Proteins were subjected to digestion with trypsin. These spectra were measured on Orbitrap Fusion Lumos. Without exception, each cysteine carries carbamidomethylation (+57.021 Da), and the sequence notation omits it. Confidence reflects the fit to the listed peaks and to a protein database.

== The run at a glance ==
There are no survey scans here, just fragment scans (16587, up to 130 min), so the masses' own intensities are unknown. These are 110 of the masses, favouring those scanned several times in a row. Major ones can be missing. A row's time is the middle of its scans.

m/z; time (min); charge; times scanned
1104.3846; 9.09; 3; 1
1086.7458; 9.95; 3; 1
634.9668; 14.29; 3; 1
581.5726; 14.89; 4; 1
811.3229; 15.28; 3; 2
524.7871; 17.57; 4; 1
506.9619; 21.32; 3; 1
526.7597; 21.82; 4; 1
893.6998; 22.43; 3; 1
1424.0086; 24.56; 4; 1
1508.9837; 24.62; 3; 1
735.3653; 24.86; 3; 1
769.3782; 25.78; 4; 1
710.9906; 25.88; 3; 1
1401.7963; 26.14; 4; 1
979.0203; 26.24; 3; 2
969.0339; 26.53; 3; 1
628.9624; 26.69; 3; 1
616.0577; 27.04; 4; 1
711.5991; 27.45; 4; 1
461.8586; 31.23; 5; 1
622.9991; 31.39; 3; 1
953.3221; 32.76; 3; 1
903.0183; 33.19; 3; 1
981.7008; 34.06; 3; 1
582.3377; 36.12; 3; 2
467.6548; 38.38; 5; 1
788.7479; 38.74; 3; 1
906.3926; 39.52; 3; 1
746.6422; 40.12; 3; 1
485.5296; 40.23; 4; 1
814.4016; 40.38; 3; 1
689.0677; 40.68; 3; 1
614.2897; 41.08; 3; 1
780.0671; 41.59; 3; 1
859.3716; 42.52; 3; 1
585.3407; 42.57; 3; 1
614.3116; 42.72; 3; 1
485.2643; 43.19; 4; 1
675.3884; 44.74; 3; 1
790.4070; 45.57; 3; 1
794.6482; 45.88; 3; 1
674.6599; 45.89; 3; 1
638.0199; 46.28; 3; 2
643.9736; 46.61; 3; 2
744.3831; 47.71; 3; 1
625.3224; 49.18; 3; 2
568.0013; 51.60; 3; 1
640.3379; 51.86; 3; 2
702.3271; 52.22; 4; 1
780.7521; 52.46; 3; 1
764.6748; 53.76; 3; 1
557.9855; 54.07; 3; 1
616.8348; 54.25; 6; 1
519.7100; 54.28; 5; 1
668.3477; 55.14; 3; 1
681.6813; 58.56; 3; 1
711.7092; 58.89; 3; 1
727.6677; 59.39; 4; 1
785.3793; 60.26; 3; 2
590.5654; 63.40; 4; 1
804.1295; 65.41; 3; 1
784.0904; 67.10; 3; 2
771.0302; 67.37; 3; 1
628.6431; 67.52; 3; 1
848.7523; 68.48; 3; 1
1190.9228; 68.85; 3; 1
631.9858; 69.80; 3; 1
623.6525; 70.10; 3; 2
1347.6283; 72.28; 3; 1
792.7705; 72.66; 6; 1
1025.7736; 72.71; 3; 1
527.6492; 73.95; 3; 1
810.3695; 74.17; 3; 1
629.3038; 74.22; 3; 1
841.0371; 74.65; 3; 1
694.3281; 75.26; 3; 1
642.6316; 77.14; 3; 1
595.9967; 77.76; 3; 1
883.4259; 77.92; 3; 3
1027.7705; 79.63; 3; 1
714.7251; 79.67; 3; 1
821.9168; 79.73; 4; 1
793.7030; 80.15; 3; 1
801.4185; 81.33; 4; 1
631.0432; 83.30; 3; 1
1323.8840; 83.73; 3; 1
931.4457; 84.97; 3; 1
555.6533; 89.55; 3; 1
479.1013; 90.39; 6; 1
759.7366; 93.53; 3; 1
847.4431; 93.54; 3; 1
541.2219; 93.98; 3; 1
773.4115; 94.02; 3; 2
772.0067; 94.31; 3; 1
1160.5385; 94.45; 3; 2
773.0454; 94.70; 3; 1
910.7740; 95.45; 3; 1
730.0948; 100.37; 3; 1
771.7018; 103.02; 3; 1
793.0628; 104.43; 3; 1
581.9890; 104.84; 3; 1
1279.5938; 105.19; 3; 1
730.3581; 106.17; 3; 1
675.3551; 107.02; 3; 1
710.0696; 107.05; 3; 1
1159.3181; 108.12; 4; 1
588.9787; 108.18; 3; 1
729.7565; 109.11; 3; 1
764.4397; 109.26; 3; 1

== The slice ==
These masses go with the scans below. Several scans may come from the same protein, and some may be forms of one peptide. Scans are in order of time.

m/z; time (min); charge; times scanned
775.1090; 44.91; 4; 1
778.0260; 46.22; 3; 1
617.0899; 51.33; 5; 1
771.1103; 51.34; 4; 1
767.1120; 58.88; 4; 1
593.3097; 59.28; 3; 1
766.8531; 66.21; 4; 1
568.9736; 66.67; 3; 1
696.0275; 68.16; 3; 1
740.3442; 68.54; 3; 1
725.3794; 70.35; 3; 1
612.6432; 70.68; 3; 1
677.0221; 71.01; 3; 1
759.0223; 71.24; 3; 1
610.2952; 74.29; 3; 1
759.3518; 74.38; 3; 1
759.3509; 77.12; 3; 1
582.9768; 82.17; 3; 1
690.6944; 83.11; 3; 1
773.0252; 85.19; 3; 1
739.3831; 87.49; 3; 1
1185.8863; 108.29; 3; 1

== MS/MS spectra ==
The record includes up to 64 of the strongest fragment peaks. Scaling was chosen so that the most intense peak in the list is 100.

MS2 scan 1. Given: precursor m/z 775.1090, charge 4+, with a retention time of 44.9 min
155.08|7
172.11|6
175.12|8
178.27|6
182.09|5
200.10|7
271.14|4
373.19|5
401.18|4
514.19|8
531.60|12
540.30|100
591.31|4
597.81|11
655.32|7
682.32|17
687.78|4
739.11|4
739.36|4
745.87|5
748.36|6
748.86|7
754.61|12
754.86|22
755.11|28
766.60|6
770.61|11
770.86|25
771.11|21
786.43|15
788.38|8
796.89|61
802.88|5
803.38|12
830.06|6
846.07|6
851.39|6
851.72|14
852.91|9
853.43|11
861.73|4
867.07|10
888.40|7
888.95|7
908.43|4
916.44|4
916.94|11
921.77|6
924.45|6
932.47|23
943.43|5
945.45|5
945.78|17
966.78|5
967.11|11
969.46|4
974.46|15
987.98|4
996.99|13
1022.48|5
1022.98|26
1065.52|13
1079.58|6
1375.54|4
Suggested sequence: QAAFQM[Oxidation]QM[Oxidation]HESALPWDDHRPQVTWR (confidence 0.99)
Fragment ions: a2 = 172.11; y1 = 175.12; b2-H2O = 182.09; b2 = 200.10; b3 = 271.14; b4-NH3 = 401.18; int. PWDD = 514.19; y12(3+) = 531.60; y8(2+) = 540.30; y9(2+) = 597.81; y10(2+) = 655.32; b12-H2O(2+) = 687.78; y11-H2O(2+) = 739.36; y11(2+) = 748.36; y11(2+)+i = 748.86; precursor-H2O(4+) = 770.61; precursor-NH3(4+) = 770.86; precursor-NH3(4+)+i = 771.11; y6 = 786.43; y12-NH3(2+) = 788.38; y12(2+) = 796.89; y20(3+) = 851.39; y20(3+)+i = 851.72; y13(2+) = 853.43; y14(2+) = 888.95; y15(2+) = 932.47; y23(3+) = 966.78; y23(3+)+i = 967.11; y16-H2O(2+) = 987.98; y16(2+) = 996.99; y17(2+) = 1065.52; y8 = 1079.58; b12-NH3 = 1375.54

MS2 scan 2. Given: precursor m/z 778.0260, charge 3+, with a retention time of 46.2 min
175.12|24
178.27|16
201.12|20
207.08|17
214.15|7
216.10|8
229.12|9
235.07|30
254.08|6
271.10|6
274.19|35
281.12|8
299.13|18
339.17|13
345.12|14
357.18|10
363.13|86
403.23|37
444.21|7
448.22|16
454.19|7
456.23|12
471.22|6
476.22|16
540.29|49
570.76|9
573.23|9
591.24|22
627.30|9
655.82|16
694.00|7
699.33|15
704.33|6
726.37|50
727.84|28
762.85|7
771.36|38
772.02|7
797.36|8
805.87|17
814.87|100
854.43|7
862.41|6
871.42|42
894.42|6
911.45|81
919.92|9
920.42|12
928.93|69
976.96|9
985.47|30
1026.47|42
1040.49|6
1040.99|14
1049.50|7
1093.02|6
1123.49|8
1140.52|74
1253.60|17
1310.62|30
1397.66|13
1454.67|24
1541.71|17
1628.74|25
Suggested sequence: M[Oxidation]SQIDISSGSGLNDGQWHEVR (confidence 0.99)
Fragment ions: y1 = 175.12; int. IS = 201.12; a2 = 207.08; int. SQ = 216.10; int. ID = 229.12; b2 = 235.07; y2 = 274.19; b3-CH4SO = 299.13; b3-H2O = 345.12; int. QID = 357.18; b3 = 363.13; y3 = 403.23; int. SQID = 444.21; a4 = 448.22; y7(2+) = 456.23; b4 = 476.22; y4 = 540.29; y9(2+) = 570.76; b5-H2O = 573.23; b5 = 591.24; y10(2+) = 627.30; y11(2+) = 655.82; y12(2+) = 699.33; b6 = 704.33; y5 = 726.37; y13(2+) = 727.84; y14-NH3(2+) = 762.85; y14(2+) = 771.36; precursor-H2O(3+) = 772.02; y15-H2O(2+) = 805.87; y15(2+) = 814.87; y6 = 854.43; y16-H2O(2+) = 862.41; y16(2+) = 871.42; y7-NH3 = 894.42; y7 = 911.45; y17-H2O(2+) = 919.92; y17-NH3(2+) = 920.42; y17(2+) = 928.93; y18-NH3(2+) = 976.96; y18(2+) = 985.47; y8 = 1026.47; y19-H2O(2+) = 1040.49; y19-NH3(2+) = 1040.99; y19(2+) = 1049.50; y20(2+) = 1093.02; y9-NH3 = 1123.49; y9 = 1140.52; y10 = 1253.60; y11 = 1310.62; y12 = 1397.66; y13 = 1454.67; y14 = 1541.71; y15 = 1628.74

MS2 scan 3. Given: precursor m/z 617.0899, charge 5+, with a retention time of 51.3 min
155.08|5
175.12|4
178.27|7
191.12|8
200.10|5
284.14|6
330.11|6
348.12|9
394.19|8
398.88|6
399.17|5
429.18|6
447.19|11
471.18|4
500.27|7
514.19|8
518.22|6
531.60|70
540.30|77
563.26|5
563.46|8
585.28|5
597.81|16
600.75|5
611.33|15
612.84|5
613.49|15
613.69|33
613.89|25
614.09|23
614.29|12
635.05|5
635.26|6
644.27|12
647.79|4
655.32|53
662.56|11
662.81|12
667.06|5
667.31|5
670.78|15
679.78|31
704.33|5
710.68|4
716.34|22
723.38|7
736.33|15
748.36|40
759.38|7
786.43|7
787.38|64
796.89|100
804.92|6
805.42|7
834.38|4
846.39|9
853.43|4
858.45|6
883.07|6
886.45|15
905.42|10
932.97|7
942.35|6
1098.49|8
Suggested sequence: QAAFQM[Oxidation]QMHESALPWDDHRPQVTWR (confidence 0.50); alternatively QAAFQMQM[Oxidation]HESALPWDDHRPQVTWR (confidence 0.40)
The peaks do not settle the modification site.
Fragment ions, assuming the first: y1 = 175.12; b2 = 200.10; int. PW = 284.14; y9(3+) = 398.88; int. PWD = 399.17; int. PWDD = 514.19; y12(3+) = 531.60; y8(2+) = 540.30; y9(2+) = 597.81; b10-H2O(2+) = 600.75; precursor-H2O(5+) = 613.49; precursor-NH3(5+) = 613.69; precursor-NH3(5+)+i = 613.89; precursor-NH3(5+)+2i = 614.09; precursor-NH3(5+)+3i = 614.29; b11-H2O(2+) = 644.27; y10(2+) = 655.32; b12-H2O(2+) = 679.78; y17(3+) = 710.68; b13-H2O(2+) = 736.33; y11(2+) = 748.36; y6 = 786.43; y12(2+) = 796.89; y13(2+) = 853.43

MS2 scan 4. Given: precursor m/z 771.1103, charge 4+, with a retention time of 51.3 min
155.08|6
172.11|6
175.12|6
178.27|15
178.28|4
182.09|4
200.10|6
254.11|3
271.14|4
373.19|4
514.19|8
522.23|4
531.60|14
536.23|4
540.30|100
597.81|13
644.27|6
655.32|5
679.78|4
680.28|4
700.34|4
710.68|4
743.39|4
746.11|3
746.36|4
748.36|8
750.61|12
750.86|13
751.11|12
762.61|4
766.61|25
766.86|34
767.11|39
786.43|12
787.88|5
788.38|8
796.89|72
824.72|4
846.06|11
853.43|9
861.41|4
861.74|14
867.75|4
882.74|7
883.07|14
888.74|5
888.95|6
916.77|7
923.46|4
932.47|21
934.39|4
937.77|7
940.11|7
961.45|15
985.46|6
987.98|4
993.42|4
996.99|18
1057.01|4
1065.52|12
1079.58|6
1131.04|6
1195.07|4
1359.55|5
Compared with scan 1, the neutral mass is about 15.99 Da lighter. Recurring here: scan 1's y11(2+), y12(2+), y12(3+), y13(2+), y14(2+), y15(2+), y16(2+) and y17(2+). Shifted by that mass, divided by the ion's charge: that scan's y20(3+) to 846.06, y23(3+) to 961.45.
Suggested sequence: QAAFQM[Oxidation]QMHESALPWDDHRPQVTWR (confidence 0.98)
Fragment ions: a2 = 172.11; y1 = 175.12; b2-H2O = 182.09; b2 = 200.10; b3-NH3 = 254.11; b3 = 271.14; int. PWDD = 514.19; y12(3+) = 531.60; b9-H2O(2+) = 536.23; y8(2+) = 540.30; y9(2+) = 597.81; b11-H2O(2+) = 644.27; y10(2+) = 655.32; b12-H2O(2+) = 679.78; b12-H2O(2+)+i = 680.28; y17(3+) = 710.68; y11(2+) = 748.36; precursor-H2O(4+) = 766.61; precursor-NH3(4+) = 766.86; precursor-NH3(4+)+i = 767.11; y6 = 786.43; y12-H2O(2+) = 787.88; y12-NH3(2+) = 788.38; y12(2+) = 796.89; y20(3+) = 846.06; y13(2+) = 853.43; y21(3+) = 888.74; y14(2+) = 888.95; y15-H2O(2+) = 923.46; y15(2+) = 932.47; b8-H2O = 934.39; y22(3+) = 937.77; y23(3+) = 961.45; y16-H2O(2+) = 987.98; b17-NH3(2+) = 993.42; y16(2+) = 996.99; y17-NH3(2+) = 1057.01; y17(2+) = 1065.52; y8 = 1079.58; y18(2+) = 1131.04; y19(2+) = 1195.07; b12-NH3 = 1359.55

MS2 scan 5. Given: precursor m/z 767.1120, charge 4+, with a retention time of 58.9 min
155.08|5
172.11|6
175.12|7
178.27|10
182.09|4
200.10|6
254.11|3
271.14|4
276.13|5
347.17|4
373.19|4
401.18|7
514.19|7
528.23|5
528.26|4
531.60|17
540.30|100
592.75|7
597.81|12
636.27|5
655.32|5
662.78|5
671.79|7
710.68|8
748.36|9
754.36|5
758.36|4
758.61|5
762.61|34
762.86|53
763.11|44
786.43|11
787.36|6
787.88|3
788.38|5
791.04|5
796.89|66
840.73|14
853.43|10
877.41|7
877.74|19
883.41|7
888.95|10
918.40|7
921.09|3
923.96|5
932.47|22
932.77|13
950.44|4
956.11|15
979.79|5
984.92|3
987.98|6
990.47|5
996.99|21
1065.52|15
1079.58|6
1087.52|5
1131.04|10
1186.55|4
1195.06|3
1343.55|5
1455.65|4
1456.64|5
Compared with scan 4, the neutral mass is about 15.99 Da lighter. Shared peaks include scan 4's y13(2+), y14(2+), y15(2+), y16(2+), y17(2+), y17(3+), y18(2+) and y19(2+). Shifted by that mass, divided by the ion's charge: that scan's y20(3+) to 840.73, y21(3+) to 883.41, y23(3+) to 956.11.
Suggested sequence: QAAFQMQMHESALPWDDHRPQVTWR (confidence 0.99)
Fragment ions: a2 = 172.11; y1 = 175.12; b2-H2O = 182.09; b2 = 200.10; b3-NH3 = 254.11; b3 = 271.14; int. FQ = 276.13; int. AFQ = 347.17; b4-NH3 = 401.18; int. PWDD = 514.19; b9-H2O(2+) = 528.23; b5-H2O = 528.26; y12(3+) = 531.60; y8(2+) = 540.30; b10-H2O(2+) = 592.75; y9(2+) = 597.81; b11-H2O(2+) = 636.27; y10(2+) = 655.32; b12-H2O(2+) = 671.79; y17(3+) = 710.68; y11(2+) = 748.36; y18(3+) = 754.36; precursor-H2O(4+) = 762.61; precursor-NH3(4+) = 762.86; precursor-NH3(4+)+i = 763.11; y6 = 786.43; b7-H2O = 787.36; y12-H2O(2+) = 787.88; y12-NH3(2+) = 788.38; y12(2+) = 796.89; y20(3+) = 840.73; y13(2+) = 853.43; y21(3+) = 883.41; y14(2+) = 888.95; b8-H2O = 918.40; y15-NH3(2+) = 923.96; y15(2+) = 932.47; y23(3+) = 956.11; y24(3+) = 979.79; b17-H2O(2+) = 984.92; y16-H2O(2+) = 987.98; y16(2+) = 996.99; y17(2+) = 1065.52; y8 = 1079.58; y18(2+) = 1131.04; y19-NH3(2+) = 1186.55; y19(2+) = 1195.06; b12-NH3 = 1343.55; b13-H2O = 1455.65; b13-NH3 = 1456.64

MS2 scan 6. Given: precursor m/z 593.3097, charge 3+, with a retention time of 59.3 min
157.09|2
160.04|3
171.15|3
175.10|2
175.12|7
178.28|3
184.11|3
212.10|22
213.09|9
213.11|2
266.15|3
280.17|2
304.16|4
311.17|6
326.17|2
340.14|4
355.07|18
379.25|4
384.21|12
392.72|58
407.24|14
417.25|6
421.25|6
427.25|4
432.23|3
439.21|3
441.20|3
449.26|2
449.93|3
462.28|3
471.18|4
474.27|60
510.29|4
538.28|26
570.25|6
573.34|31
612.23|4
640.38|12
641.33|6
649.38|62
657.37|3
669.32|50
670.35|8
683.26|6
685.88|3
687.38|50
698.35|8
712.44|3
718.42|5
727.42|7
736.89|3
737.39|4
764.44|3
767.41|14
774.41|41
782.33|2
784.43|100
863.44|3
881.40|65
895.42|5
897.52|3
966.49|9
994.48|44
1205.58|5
Suggested sequence: VVAHMMPDLPNVGLER (confidence 0.99)
Fragment ions: a2 = 171.15; y1 = 175.12; int. PN-CO = 184.11; int. PN = 212.10; int. PD = 213.09; y2 = 304.16; int. PNV = 311.17; int. PDL = 326.17; int. AHM = 340.14; a4 = 379.25; y7-NH3(2+) = 384.21; y7(2+) = 392.72; b4 = 407.24; y3 = 417.25; int. VAHM = 439.21; b8(2+) = 441.20; y8(2+) = 449.26; int. AHMM = 471.18; y4 = 474.27; a5 = 510.29; b5 = 538.28; y5 = 573.34; a6 = 641.33; b6 = 669.32; y6-NH3 = 670.35; y6 = 687.38; y7-NH3 = 767.41; y7 = 784.43; b8 = 881.40; y8 = 897.52; a9 = 966.49; b9 = 994.48; b11 = 1205.58

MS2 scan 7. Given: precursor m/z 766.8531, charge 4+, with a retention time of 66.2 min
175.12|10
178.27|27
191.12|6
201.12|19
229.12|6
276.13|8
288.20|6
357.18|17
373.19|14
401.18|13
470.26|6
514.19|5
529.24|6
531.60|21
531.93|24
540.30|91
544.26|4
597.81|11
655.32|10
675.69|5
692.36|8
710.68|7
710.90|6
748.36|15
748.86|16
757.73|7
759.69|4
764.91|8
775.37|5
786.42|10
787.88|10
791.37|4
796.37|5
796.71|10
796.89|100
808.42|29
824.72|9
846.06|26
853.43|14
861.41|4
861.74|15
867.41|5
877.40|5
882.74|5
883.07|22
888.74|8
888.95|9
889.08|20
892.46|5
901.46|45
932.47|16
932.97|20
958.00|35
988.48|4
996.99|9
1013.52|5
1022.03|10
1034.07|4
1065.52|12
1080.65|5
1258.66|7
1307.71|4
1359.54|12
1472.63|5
Compared with scan 4, this peptide measures about 17.03 Da lighter. Shared peaks include that scan's y13(2+), y14(2+), y15(2+), y16(2+), y17(2+), y17(3+), y20(3+) and y21(3+).
Suggested sequence: [Gln->pyro-Glu]-QAAFQMQM[Oxidation]HESALPWDDHRPQVTWR (confidence 0.55); alternatively [Gln->pyro-Glu]-QAAFQM[Oxidation]QMHESALPWDDHRPQVTWR (confidence 0.40)
The peaks do not settle the modification site.
Fragment ions, assuming the first: y1 = 175.12; int. VT = 201.12; int. FQ = 276.13; a4 = 373.19; b4 = 401.18; int. PWDD = 514.19; b5 = 529.24; y12(3+) = 531.60; y12(3+)+i = 531.93; y8(2+) = 540.30; y9(2+) = 597.81; y10(2+) = 655.32; y17(3+) = 710.68; y11(2+) = 748.36; y11(2+)+i = 748.86; y18(3+) = 759.69; y6 = 786.42; y12-H2O(2+) = 787.88; y12(2+) = 796.89; y20(3+) = 846.06; y13(2+) = 853.43; y21(3+) = 888.74; y14(2+) = 888.95; y21(3+)+i = 889.08; y15(2+) = 932.47; y15(2+)+i = 932.97; y16-NH3(2+) = 988.48; y16(2+) = 996.99; y17(2+) = 1065.52; b12 = 1359.54; b13 = 1472.63

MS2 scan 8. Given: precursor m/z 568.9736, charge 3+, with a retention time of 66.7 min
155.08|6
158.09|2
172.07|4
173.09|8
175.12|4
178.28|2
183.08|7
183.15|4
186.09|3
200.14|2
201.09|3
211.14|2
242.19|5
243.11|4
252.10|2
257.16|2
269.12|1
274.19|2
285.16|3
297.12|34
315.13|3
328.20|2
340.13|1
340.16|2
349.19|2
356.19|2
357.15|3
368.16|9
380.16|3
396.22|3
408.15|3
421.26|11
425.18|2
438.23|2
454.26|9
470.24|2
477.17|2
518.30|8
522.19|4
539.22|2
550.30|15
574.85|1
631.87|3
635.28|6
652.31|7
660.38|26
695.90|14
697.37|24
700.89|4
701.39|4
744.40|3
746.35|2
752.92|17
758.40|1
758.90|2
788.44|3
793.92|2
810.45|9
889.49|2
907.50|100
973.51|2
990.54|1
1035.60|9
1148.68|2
Suggested sequence: EANAGNLKPLFEFVR (confidence 0.99)
Fragment ions: y1-NH3 = 158.09; int. GN = 172.07; a2 = 173.09; y1 = 175.12; b2-H2O = 183.08; int. PL-CO = 183.15; int. AN = 186.09; b2 = 201.09; int. PL = 211.14; int. LK = 242.19; int. NAG = 243.11; y2-NH3 = 257.16; y2 = 274.19; int. GNL = 285.16; b3-H2O = 297.12; b3 = 315.13; y5(2+) = 349.19; int. AGNL = 356.19; int. NAGN = 357.15; b4-H2O = 368.16; y3 = 421.26; b5-H2O = 425.18; y7(2+) = 454.26; y8(2+) = 518.30; b6-H2O = 539.22; y4 = 550.30; y9(2+) = 574.85; y10(2+) = 631.87; b7-H2O = 652.31; y11(2+) = 660.38; y12(2+) = 695.90; y5 = 697.37; y13-NH3(2+) = 744.40; y13(2+) = 752.92; y14(2+) = 788.44; y6 = 810.45; y7-H2O = 889.49; y7 = 907.50; b10-H2O = 990.54; y8 = 1035.60; y9 = 1148.68

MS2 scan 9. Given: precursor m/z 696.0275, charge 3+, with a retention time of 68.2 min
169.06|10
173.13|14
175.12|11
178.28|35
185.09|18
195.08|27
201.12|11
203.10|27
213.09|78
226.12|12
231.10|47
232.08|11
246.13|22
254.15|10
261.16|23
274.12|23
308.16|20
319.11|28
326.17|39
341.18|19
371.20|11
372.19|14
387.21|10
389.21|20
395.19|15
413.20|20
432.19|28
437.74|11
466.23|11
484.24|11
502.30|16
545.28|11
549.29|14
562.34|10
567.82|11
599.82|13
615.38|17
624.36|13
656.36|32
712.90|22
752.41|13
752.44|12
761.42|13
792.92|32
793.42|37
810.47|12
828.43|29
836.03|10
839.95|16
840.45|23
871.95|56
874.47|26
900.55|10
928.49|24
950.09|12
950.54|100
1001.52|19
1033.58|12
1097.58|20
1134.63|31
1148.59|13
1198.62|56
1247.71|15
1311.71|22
Suggested sequence: [Acetyl]-TSLSACIITM[Oxidation]PTHLIQNK (confidence 0.80)
Fragment ions: int. SL-CO = 173.13; int. SL = 201.12; a2 = 203.10; b2-H2O = 213.09; b2 = 231.10; int. AC = 232.08; int. CI-CO = 246.13; y2 = 261.16; int. CI = 274.12; int. SAC = 319.11; b3-H2O = 326.17; y3-H2O = 371.20; y3-NH3 = 372.19; int. CII = 387.21; y3 = 389.21; b4-H2O = 413.20; int. LSAC = 432.19; b5-H2O = 484.24; y4 = 502.30; y9(2+) = 549.29; int. PTHLI = 562.34; y10-CH4SO(2+) = 567.82; y10(2+) = 599.82; y5 = 615.38; y11-CH4SO(2+) = 624.36; y11(2+) = 656.36; y12(2+) = 712.90; y6 = 752.44; y13(2+) = 792.92; y13(2+)+i = 793.42; y14(2+) = 828.43; y15-CH4SO(2+) = 839.95; y15-CH4SO(2+)+i = 840.45; y15(2+) = 871.95; y16(2+) = 928.49; y8 = 950.54; y9-CH4SO = 1033.58; y9 = 1097.58; y10-CH4SO = 1134.63; y10 = 1198.62; y11-CH4SO = 1247.71; y11 = 1311.71

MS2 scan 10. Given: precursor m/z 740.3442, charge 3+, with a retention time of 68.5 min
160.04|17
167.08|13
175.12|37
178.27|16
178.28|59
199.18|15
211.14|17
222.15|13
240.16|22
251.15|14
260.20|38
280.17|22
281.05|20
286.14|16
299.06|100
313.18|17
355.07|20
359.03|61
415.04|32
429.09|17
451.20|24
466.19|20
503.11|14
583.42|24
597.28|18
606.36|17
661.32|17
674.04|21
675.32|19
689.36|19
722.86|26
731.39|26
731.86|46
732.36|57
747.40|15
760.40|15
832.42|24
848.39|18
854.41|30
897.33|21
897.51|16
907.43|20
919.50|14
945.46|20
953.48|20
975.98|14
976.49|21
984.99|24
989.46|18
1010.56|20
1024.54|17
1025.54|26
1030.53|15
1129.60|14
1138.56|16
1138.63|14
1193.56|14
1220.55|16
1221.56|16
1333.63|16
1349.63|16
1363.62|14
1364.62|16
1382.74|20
Suggested sequence: EAQ[Deamidated]GAQASPPPGSSGPGNALHCK (confidence 0.40); alternatively EAQGAQ[Deamidated]ASPPPGSSGPGNALHCK (confidence 0.10); alternatively EAQGAQASPPPGSSGPGNALHCK with an M+1 precursor (confidence 0.05)
Deamidation and a 13C precursor both add about 1 Da.
Fragment ions, assuming the first: y20(2+) = 945.46; y9 = 953.48

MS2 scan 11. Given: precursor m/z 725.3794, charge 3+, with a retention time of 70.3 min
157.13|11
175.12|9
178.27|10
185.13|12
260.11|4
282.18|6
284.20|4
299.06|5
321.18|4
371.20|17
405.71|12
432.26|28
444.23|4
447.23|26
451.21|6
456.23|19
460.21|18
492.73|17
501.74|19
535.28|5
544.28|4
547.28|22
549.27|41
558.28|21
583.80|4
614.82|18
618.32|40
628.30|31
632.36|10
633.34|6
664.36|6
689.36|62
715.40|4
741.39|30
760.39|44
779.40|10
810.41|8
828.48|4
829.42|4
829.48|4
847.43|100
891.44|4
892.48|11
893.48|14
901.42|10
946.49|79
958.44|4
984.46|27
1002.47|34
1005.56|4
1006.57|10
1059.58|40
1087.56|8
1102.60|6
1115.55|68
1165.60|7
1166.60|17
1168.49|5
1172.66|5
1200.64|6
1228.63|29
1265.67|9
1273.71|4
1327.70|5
Suggested sequence: RTSDPALCTLIVSAAADSAVR (confidence 0.99)
Fragment ions: int. AL-CO = 157.13; y1 = 175.12; int. AL = 185.13; int. PAL = 282.18; b7(2+) = 371.20; y4 = 432.26; b8(2+) = 451.21; b4 = 460.21; b9-H2O(2+) = 492.73; b9(2+) = 501.74; y5 = 547.28; b10-H2O(2+) = 549.27; b10(2+) = 558.28; b11(2+) = 614.82; y6 = 618.32; b6 = 628.30; b12(2+) = 664.36; y7 = 689.36; b7 = 741.39; y8 = 760.39; y9-H2O = 829.42; y9 = 847.43; b8 = 901.42; y10 = 946.49; b9-H2O = 984.46; b9 = 1002.47; y11 = 1059.58; a10 = 1087.56; b10 = 1115.55; y12 = 1172.66; a11 = 1200.64; b11 = 1228.63; y13 = 1273.71; b12 = 1327.70

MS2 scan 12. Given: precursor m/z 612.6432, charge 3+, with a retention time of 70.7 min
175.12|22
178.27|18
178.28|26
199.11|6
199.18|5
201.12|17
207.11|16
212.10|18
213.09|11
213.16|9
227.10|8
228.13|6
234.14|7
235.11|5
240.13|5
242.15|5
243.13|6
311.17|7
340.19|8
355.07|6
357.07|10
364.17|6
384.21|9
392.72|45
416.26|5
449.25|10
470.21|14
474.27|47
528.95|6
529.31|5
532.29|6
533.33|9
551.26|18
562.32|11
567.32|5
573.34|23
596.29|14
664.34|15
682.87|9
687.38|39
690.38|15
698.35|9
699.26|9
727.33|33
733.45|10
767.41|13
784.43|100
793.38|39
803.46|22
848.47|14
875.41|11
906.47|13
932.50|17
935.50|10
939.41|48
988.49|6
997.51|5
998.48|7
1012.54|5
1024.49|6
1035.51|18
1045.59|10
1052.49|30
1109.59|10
Against scan 6, the neutral mass is about 58.00 Da heavier. The peaks in common include scan 6's y1, y4, y5, y6, y7 and y7(2+). Moved by the same mass, divided by the ion's charge: scan 6's b5 to 596.29, b6 to 727.33, b8 to 939.41, b8(2+) to 470.21, b9 to 1052.49.
Suggested sequence: [Acetyl]-VVAHM[Oxidation]MPDLPNVGLER (confidence 0.70)
Fragment ions: y1 = 175.12; int. PN = 212.10; int. PD = 213.09; a2 = 213.16; int. LE = 243.13; int. PNV = 311.17; b6(2+) = 364.17; y7-NH3(2+) = 384.21; y7(2+) = 392.72; b4 = 449.25; b8(2+) = 470.21; y4 = 474.27; b5-CH4SO = 532.29; y5 = 573.34; b5 = 596.29; y6 = 687.38; b6 = 727.33; y7-NH3 = 767.41; y7 = 784.43; b8-CH4SO = 875.41; b8 = 939.41; b9-CH4SO = 988.49; y9 = 1012.54; a9 = 1024.49; b9 = 1052.49; y10 = 1109.59

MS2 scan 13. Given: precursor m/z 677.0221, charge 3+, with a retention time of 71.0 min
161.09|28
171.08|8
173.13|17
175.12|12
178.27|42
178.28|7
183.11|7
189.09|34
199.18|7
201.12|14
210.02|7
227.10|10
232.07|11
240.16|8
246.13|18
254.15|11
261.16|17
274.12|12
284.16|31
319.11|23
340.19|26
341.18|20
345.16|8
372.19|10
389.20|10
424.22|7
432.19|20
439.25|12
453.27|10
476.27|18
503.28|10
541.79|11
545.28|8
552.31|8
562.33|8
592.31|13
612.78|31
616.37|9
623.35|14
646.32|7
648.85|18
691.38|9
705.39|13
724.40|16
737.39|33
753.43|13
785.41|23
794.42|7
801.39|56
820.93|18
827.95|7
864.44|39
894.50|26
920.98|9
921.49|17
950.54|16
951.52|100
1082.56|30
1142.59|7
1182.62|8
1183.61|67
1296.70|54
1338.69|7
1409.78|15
Suggested sequence: TSLSACIITMPTHLIQ[Deamidated]NK (confidence 0.90)
Fragment ions: a2 = 161.09; b2-H2O = 171.08; int. SL-CO = 173.13; int. SL-H2O = 183.11; b2 = 189.09; int. SL = 201.12; int. AC = 232.07; int. CI-CO = 246.13; y2 = 261.16; int. CI = 274.12; b3-H2O = 284.16; int. SAC = 319.11; int. ACI = 345.16; y3-H2O = 372.19; b4 = 389.20; int. LSAC = 432.19; y8(2+) = 476.27; y4 = 503.28; y9(2+) = 541.79; int. PTHLI = 562.33; y10(2+) = 592.31; y5 = 616.37; y11(2+) = 648.85; int. PTHLIQ[Deamidated] = 691.38; y12(2+) = 705.39; y6 = 753.43; y13(2+) = 785.41; y14(2+) = 820.93; y15(2+) = 864.44; y16(2+) = 920.98; y16(2+)+i = 921.49; y8 = 951.52; y9 = 1082.56; y10 = 1183.61; y11 = 1296.70; y12 = 1409.78

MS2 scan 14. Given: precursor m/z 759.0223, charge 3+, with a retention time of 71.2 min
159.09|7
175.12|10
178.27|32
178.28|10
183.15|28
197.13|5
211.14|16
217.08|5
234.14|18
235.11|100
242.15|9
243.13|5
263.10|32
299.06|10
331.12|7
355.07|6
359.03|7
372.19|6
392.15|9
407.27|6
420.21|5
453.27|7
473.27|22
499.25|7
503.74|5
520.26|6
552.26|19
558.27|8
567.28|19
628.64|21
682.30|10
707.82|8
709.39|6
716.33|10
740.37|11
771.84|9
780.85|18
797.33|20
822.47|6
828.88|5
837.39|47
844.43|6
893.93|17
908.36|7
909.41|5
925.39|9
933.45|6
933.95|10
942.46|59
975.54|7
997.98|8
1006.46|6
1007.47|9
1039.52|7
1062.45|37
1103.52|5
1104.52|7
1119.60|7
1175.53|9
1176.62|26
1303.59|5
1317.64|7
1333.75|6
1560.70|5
Suggested sequence: DFEPILEQQIHQDDFGESK (confidence 0.99)
Fragment ions: int. PI-CO = 183.15; int. PI = 211.14; int. ES = 217.08; y2 = 234.14; a2 = 235.11; int. QI = 242.15; int. LE = 243.13; b2 = 263.10; b3 = 392.15; y4 = 420.21; int. EPIL = 453.27; int. LEQQ = 499.25; y5 = 567.28; y16(3+) = 628.64; y6 = 682.30; y12-NH3(2+) = 707.82; int. PILEQQ = 709.39; y12(2+) = 716.33; y13-H2O(2+) = 771.84; y13(2+) = 780.85; y7 = 797.33; y14-NH3(2+) = 828.88; y14(2+) = 837.39; y15(2+) = 893.93; y8-NH3 = 908.36; y8 = 925.39; y16-H2O(2+) = 933.45; y16-NH3(2+) = 933.95; y16(2+) = 942.46; y17-H2O(2+) = 997.98; y9 = 1062.45; y10 = 1175.53; y11 = 1303.59; y13 = 1560.70

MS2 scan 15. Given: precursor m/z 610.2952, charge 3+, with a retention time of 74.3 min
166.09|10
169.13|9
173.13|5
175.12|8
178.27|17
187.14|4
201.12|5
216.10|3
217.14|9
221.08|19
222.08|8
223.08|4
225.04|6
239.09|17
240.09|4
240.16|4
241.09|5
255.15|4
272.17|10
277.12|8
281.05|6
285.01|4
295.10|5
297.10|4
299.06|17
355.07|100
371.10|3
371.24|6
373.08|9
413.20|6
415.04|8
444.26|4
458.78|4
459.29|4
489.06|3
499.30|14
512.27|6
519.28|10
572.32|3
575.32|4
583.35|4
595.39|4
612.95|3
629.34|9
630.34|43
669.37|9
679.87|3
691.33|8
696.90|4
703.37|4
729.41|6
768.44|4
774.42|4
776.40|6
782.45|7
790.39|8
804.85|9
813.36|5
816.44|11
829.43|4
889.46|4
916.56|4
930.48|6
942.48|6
Suggested sequence: LMTQFN[Deamidated]YNSVMQVPR (confidence 0.70); alternatively LMTQ[Deamidated]FNYNSVMQVPR (confidence 0.15)
Fragment ions, assuming the first: y1 = 175.12; a2 = 217.14; y2-NH3 = 255.15; y2 = 272.17; y3 = 371.24; y4 = 499.30; y5 = 630.34; y6 = 729.41; y7 = 816.44; y8 = 930.48

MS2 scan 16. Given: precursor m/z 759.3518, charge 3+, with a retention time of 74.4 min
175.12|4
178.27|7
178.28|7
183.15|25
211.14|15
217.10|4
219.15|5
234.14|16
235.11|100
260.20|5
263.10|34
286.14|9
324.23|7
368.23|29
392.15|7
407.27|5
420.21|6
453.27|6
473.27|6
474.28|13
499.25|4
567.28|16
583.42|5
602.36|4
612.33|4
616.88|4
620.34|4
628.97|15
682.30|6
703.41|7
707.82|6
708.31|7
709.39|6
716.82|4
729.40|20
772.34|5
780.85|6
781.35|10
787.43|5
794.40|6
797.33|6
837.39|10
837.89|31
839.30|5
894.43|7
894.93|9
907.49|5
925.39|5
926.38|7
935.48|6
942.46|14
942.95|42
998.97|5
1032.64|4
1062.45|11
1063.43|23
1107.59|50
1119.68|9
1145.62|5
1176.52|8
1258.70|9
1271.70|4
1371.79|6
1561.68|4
Compared with scan 14, this peptide measures about 0.99 Da heavier. Recurring here: that scan's b2, b3, y2, y4, y5, y6 and y7. Shifted by that mass, divided by the ion's charge: scan 14's y8 to 926.38, y9 to 1063.43, y10 to 1176.52, y12(2+) to 716.82, y13 to 1561.68.
Suggested sequence: DFEPILEQQIHQ[Deamidated]DDFGESK (confidence 0.90)
Fragment ions: int. PI-CO = 183.15; int. PI = 211.14; y2 = 234.14; a2 = 235.11; b2 = 263.10; int. PIL = 324.23; b3 = 392.15; y4 = 420.21; int. EPIL = 453.27; int. LEQQ = 499.25; y5 = 567.28; y16(3+) = 628.97; y6 = 682.30; y12-H2O(2+) = 707.82; y12-NH3(2+) = 708.31; int. PILEQQ = 709.39; y12(2+) = 716.82; y13-H2O(2+) = 772.34; y13(2+) = 781.35; y7 = 797.33; y14(2+) = 837.89; y15(2+) = 894.43; y15(2+)+i = 894.93; y8 = 926.38; y16(2+) = 942.95; y9 = 1063.43; y10 = 1176.52; y13 = 1561.68

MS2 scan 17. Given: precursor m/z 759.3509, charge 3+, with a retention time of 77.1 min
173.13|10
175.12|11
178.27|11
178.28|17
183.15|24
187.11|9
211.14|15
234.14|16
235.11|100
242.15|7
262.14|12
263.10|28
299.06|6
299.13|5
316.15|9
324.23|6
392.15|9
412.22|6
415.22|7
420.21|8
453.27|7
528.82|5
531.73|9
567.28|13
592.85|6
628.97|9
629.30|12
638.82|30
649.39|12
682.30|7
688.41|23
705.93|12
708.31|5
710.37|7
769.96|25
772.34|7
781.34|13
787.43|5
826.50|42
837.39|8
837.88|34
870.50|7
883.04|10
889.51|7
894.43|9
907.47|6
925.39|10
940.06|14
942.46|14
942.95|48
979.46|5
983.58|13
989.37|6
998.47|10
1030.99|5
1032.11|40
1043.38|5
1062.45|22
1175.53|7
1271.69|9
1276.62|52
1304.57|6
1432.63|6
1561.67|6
The same precursor as scan 16, but 3 min later. A modification may sit on another residue here, which would move the fragments between the two sites. The peaks in common include that scan's y5, y6, y13, y13(2+), y14(2+), y15(2+), y16(2+) and y16(3+).
Suggested sequence: DFEPILEQQ[Deamidated]IHQDDFGESK (confidence 0.85); alternatively DFEPILEQ[Deamidated]QIHQDDFGESK (confidence 0.15)
The peaks do not settle the modification site.
Fragment ions, assuming the first: int. PI-CO = 183.15; int. PI = 211.14; y2 = 234.14; a2 = 235.11; b2 = 263.10; int. PIL = 324.23; b3 = 392.15; y4 = 420.21; int. EPIL = 453.27; y9(2+) = 531.73; y5 = 567.28; y16(3+) = 628.97; y16(3+)+i = 629.30; y6 = 682.30; y12-NH3(2+) = 708.31; int. PILEQQ[Deamidated] = 710.37; y13-H2O(2+) = 772.34; y13(2+) = 781.34; y14(2+) = 837.88; y15(2+) = 894.43; y8 = 925.39; y16(2+) = 942.95; y17-H2O(2+) = 998.47; y9 = 1062.45; y10 = 1175.53; y11 = 1304.57; y12 = 1432.63; y13 = 1561.67

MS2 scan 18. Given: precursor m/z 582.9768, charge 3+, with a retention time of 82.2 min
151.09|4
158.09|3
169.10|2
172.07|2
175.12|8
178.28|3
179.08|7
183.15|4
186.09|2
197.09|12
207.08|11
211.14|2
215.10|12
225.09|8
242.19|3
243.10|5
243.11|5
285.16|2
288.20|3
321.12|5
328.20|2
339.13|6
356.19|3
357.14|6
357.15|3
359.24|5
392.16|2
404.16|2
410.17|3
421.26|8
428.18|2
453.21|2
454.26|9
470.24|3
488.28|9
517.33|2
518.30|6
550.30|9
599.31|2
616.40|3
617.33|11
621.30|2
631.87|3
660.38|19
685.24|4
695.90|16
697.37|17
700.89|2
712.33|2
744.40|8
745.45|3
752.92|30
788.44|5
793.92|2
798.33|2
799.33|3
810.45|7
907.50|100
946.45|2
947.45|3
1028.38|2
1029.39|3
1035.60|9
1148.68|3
Against scan 8, the neutral mass is about 42.01 Da heavier. The peaks in common include scan 8's y8, y8(2+), y9, y10(2+), y11(2+), y12(2+), y13(2+) and y14(2+). Shifted by that mass: scan 8's b2 to 243.10, b3 to 357.14.
Suggested sequence: [Acetyl]-EANAGNLKPLFEFVR (confidence 0.75)
Fragment ions: y1-NH3 = 158.09; int. GN = 172.07; y1 = 175.12; int. PL-CO = 183.15; int. AN = 186.09; int. PL = 211.14; a2 = 215.10; b2-H2O = 225.09; int. LK = 242.19; b2 = 243.10; int. NAG = 243.11; int. GNL = 285.16; b3-H2O = 339.13; int. AGNL = 356.19; b3 = 357.14; int. NAGN = 357.15; b4-H2O = 410.17; y3 = 421.26; b4 = 428.18; y7(2+) = 454.26; y8(2+) = 518.30; y4 = 550.30; b11(2+) = 599.31; y10(2+) = 631.87; y11(2+) = 660.38; y12(2+) = 695.90; y5 = 697.37; b7 = 712.33; y13-NH3(2+) = 744.40; y13(2+) = 752.92; y14(2+) = 788.44; y6 = 810.45; y7 = 907.50; y8 = 1035.60; y9 = 1148.68

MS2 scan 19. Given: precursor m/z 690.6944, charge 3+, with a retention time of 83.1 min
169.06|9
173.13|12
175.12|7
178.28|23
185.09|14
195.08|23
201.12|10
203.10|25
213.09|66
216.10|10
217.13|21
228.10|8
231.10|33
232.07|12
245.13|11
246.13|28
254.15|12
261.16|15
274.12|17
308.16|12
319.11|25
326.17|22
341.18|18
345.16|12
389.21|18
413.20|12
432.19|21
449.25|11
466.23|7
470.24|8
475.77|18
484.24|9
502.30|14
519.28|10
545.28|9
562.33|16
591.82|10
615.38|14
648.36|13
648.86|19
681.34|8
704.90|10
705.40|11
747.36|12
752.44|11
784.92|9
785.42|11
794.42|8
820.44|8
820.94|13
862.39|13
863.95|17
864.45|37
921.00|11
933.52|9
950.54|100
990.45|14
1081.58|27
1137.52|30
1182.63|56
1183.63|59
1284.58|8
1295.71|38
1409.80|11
Suggested sequence: [Acetyl]-TSLSACIITMPTHLIQNK (confidence 0.85)
Fragment ions: int. SL-CO = 173.13; int. SL = 201.12; a2 = 203.10; b2-H2O = 213.09; b2 = 231.10; int. AC = 232.07; int. CI-CO = 246.13; y2 = 261.16; int. CI = 274.12; int. SAC = 319.11; b3-H2O = 326.17; int. ACI = 345.16; y3 = 389.21; b4-H2O = 413.20; int. LSAC = 432.19; int. PTHL = 449.25; y8(2+) = 475.77; b5-H2O = 484.24; y4 = 502.30; int. PTHLI = 562.33; y10(2+) = 591.82; y5 = 615.38; y11(2+) = 648.36; y11(2+)+i = 648.86; y12(2+) = 704.90; y12(2+)+i = 705.40; y6 = 752.44; y13(2+) = 784.92; y13(2+)+i = 785.42; y14(2+) = 820.44; y14(2+)+i = 820.94; y15(2+) = 863.95; y8-NH3 = 933.52; y8 = 950.54; y9 = 1081.58; y10 = 1182.63; y10+i = 1183.63; y11 = 1295.71

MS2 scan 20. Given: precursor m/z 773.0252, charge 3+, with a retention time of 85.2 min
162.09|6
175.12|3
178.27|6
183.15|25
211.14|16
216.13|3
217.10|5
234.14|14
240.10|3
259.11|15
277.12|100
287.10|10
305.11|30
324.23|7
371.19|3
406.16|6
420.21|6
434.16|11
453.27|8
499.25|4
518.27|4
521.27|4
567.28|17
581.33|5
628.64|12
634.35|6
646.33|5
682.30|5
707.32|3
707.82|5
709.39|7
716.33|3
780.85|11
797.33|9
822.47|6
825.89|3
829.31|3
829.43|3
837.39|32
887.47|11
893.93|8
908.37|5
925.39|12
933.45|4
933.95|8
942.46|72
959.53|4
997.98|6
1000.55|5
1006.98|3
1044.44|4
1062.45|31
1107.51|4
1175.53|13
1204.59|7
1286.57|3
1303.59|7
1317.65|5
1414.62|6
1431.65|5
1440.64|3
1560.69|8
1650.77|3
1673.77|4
Compared with scan 14, the neutral mass is about 42.01 Da heavier. Recurring here: scan 14's y11, y12(2+), y13, y13(2+), y14(2+), y15(2+), y16(2+) and y16(3+). Shifted by that mass: that scan's b2 to 305.11, b3 to 434.16.
Suggested sequence: [Acetyl]-DFEPILEQQIHQDDFGESK (confidence 0.75)
Fragment ions: int. PI-CO = 183.15; int. PI = 211.14; y2-H2O = 216.13; y2 = 234.14; a2 = 277.12; b2-H2O = 287.10; b2 = 305.11; int. PIL = 324.23; int. LEQ = 371.19; a3 = 406.16; y4 = 420.21; b3 = 434.16; int. EPIL = 453.27; int. LEQQ = 499.25; y5 = 567.28; int. PILEQ = 581.33; y16(3+) = 628.64; y6 = 682.30; y12-H2O(2+) = 707.32; y12-NH3(2+) = 707.82; int. PILEQQ = 709.39; y12(2+) = 716.33; y13(2+) = 780.85; y7 = 797.33; y14(2+) = 837.39; y15(2+) = 893.93; y8-NH3 = 908.37; y8 = 925.39; y16-H2O(2+) = 933.45; y16-NH3(2+) = 933.95; y16(2+) = 942.46; y17-H2O(2+) = 997.98; y17(2+) = 1006.98; y9-H2O = 1044.44; y9 = 1062.45; y10 = 1175.53; y11-NH3 = 1286.57; y11 = 1303.59; y12-NH3 = 1414.62; y12 = 1431.65; y13 = 1560.69; y14 = 1673.77

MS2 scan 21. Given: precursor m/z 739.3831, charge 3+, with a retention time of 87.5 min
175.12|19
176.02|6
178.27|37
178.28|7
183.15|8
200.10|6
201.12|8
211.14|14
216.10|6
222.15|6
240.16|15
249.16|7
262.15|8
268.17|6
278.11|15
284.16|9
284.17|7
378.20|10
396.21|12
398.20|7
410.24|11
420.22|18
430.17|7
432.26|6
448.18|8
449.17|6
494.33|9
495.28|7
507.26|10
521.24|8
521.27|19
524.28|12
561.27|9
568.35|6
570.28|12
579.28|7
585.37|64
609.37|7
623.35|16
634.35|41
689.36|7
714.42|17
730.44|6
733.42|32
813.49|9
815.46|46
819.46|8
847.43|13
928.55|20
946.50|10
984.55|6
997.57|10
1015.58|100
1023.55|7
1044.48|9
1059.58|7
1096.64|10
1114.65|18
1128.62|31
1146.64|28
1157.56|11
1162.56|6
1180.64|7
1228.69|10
Suggested sequence: unidentified

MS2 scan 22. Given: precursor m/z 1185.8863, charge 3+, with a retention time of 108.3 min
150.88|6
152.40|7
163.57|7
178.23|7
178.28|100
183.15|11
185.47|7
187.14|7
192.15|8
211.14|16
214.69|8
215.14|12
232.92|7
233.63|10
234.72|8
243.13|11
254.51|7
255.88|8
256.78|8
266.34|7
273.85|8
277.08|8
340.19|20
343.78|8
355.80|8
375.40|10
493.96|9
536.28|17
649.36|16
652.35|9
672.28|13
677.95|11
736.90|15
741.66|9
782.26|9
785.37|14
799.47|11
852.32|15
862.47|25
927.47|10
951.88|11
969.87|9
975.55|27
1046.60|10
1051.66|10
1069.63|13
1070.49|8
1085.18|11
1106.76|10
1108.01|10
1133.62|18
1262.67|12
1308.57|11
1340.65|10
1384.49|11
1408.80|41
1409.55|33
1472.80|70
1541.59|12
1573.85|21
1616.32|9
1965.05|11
Suggested sequence: IEEGENLDCSFDMEAELTPLESAINVLEM[Oxidation]IK (confidence 0.90)
Fragment ions: a2 = 215.14; b2 = 243.13; int. PLE = 340.19; y4 = 536.28; y5 = 649.36; b6 = 672.28; y13(2+) = 736.90; b7 = 785.37; y7 = 862.47; y8 = 975.55; y9 = 1046.60; y10-CH4SO = 1069.63; y10 = 1133.62; y11 = 1262.67; y13-CH4SO = 1408.80; b12 = 1409.55; y13 = 1472.80; y14 = 1573.85

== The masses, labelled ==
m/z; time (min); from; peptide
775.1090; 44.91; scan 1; QAAFQM[Oxidation]QM[Oxidation]HESALPWDDHRPQVTWR
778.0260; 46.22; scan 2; M[Oxidation]SQIDISSGSGLNDGQWHEVR
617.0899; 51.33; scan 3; QAAFQM[Oxidation]QMHESALPWDDHRPQVTWR (site uncertain)
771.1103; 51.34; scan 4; QAAFQM[Oxidation]QMHESALPWDDHRPQVTWR
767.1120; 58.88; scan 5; QAAFQMQMHESALPWDDHRPQVTWR
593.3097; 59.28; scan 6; VVAHMMPDLPNVGLER
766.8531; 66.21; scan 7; [Gln->pyro-Glu]-QAAFQMQM[Oxidation]HESALPWDDHRPQVTWR (site uncertain)
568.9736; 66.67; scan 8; EANAGNLKPLFEFVR
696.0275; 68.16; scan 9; [Acetyl]-TSLSACIITM[Oxidation]PTHLIQNK (uncertain)
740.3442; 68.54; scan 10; EAQ[Deamidated]GAQASPPPGSSGPGNALHCK (only a guess)
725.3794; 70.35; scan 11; RTSDPALCTLIVSAAADSAVR
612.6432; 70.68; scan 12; [Acetyl]-VVAHM[Oxidation]MPDLPNVGLER (uncertain)
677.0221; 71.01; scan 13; TSLSACIITMPTHLIQ[Deamidated]NK
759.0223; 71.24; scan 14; DFEPILEQQIHQDDFGESK
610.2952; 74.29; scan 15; LMTQFN[Deamidated]YNSVMQVPR (uncertain)
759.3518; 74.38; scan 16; DFEPILEQQIHQ[Deamidated]DDFGESK
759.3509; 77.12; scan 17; DFEPILEQQ[Deamidated]IHQDDFGESK (site uncertain)
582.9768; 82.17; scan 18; [Acetyl]-EANAGNLKPLFEFVR (uncertain)
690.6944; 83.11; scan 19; [Acetyl]-TSLSACIITMPTHLIQNK
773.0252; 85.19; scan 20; [Acetyl]-DFEPILEQQIHQDDFGESK (uncertain)
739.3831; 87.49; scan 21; not assigned
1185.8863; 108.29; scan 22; IEEGENLDCSFDMEAELTPLESAINVLEM[Oxidation]IK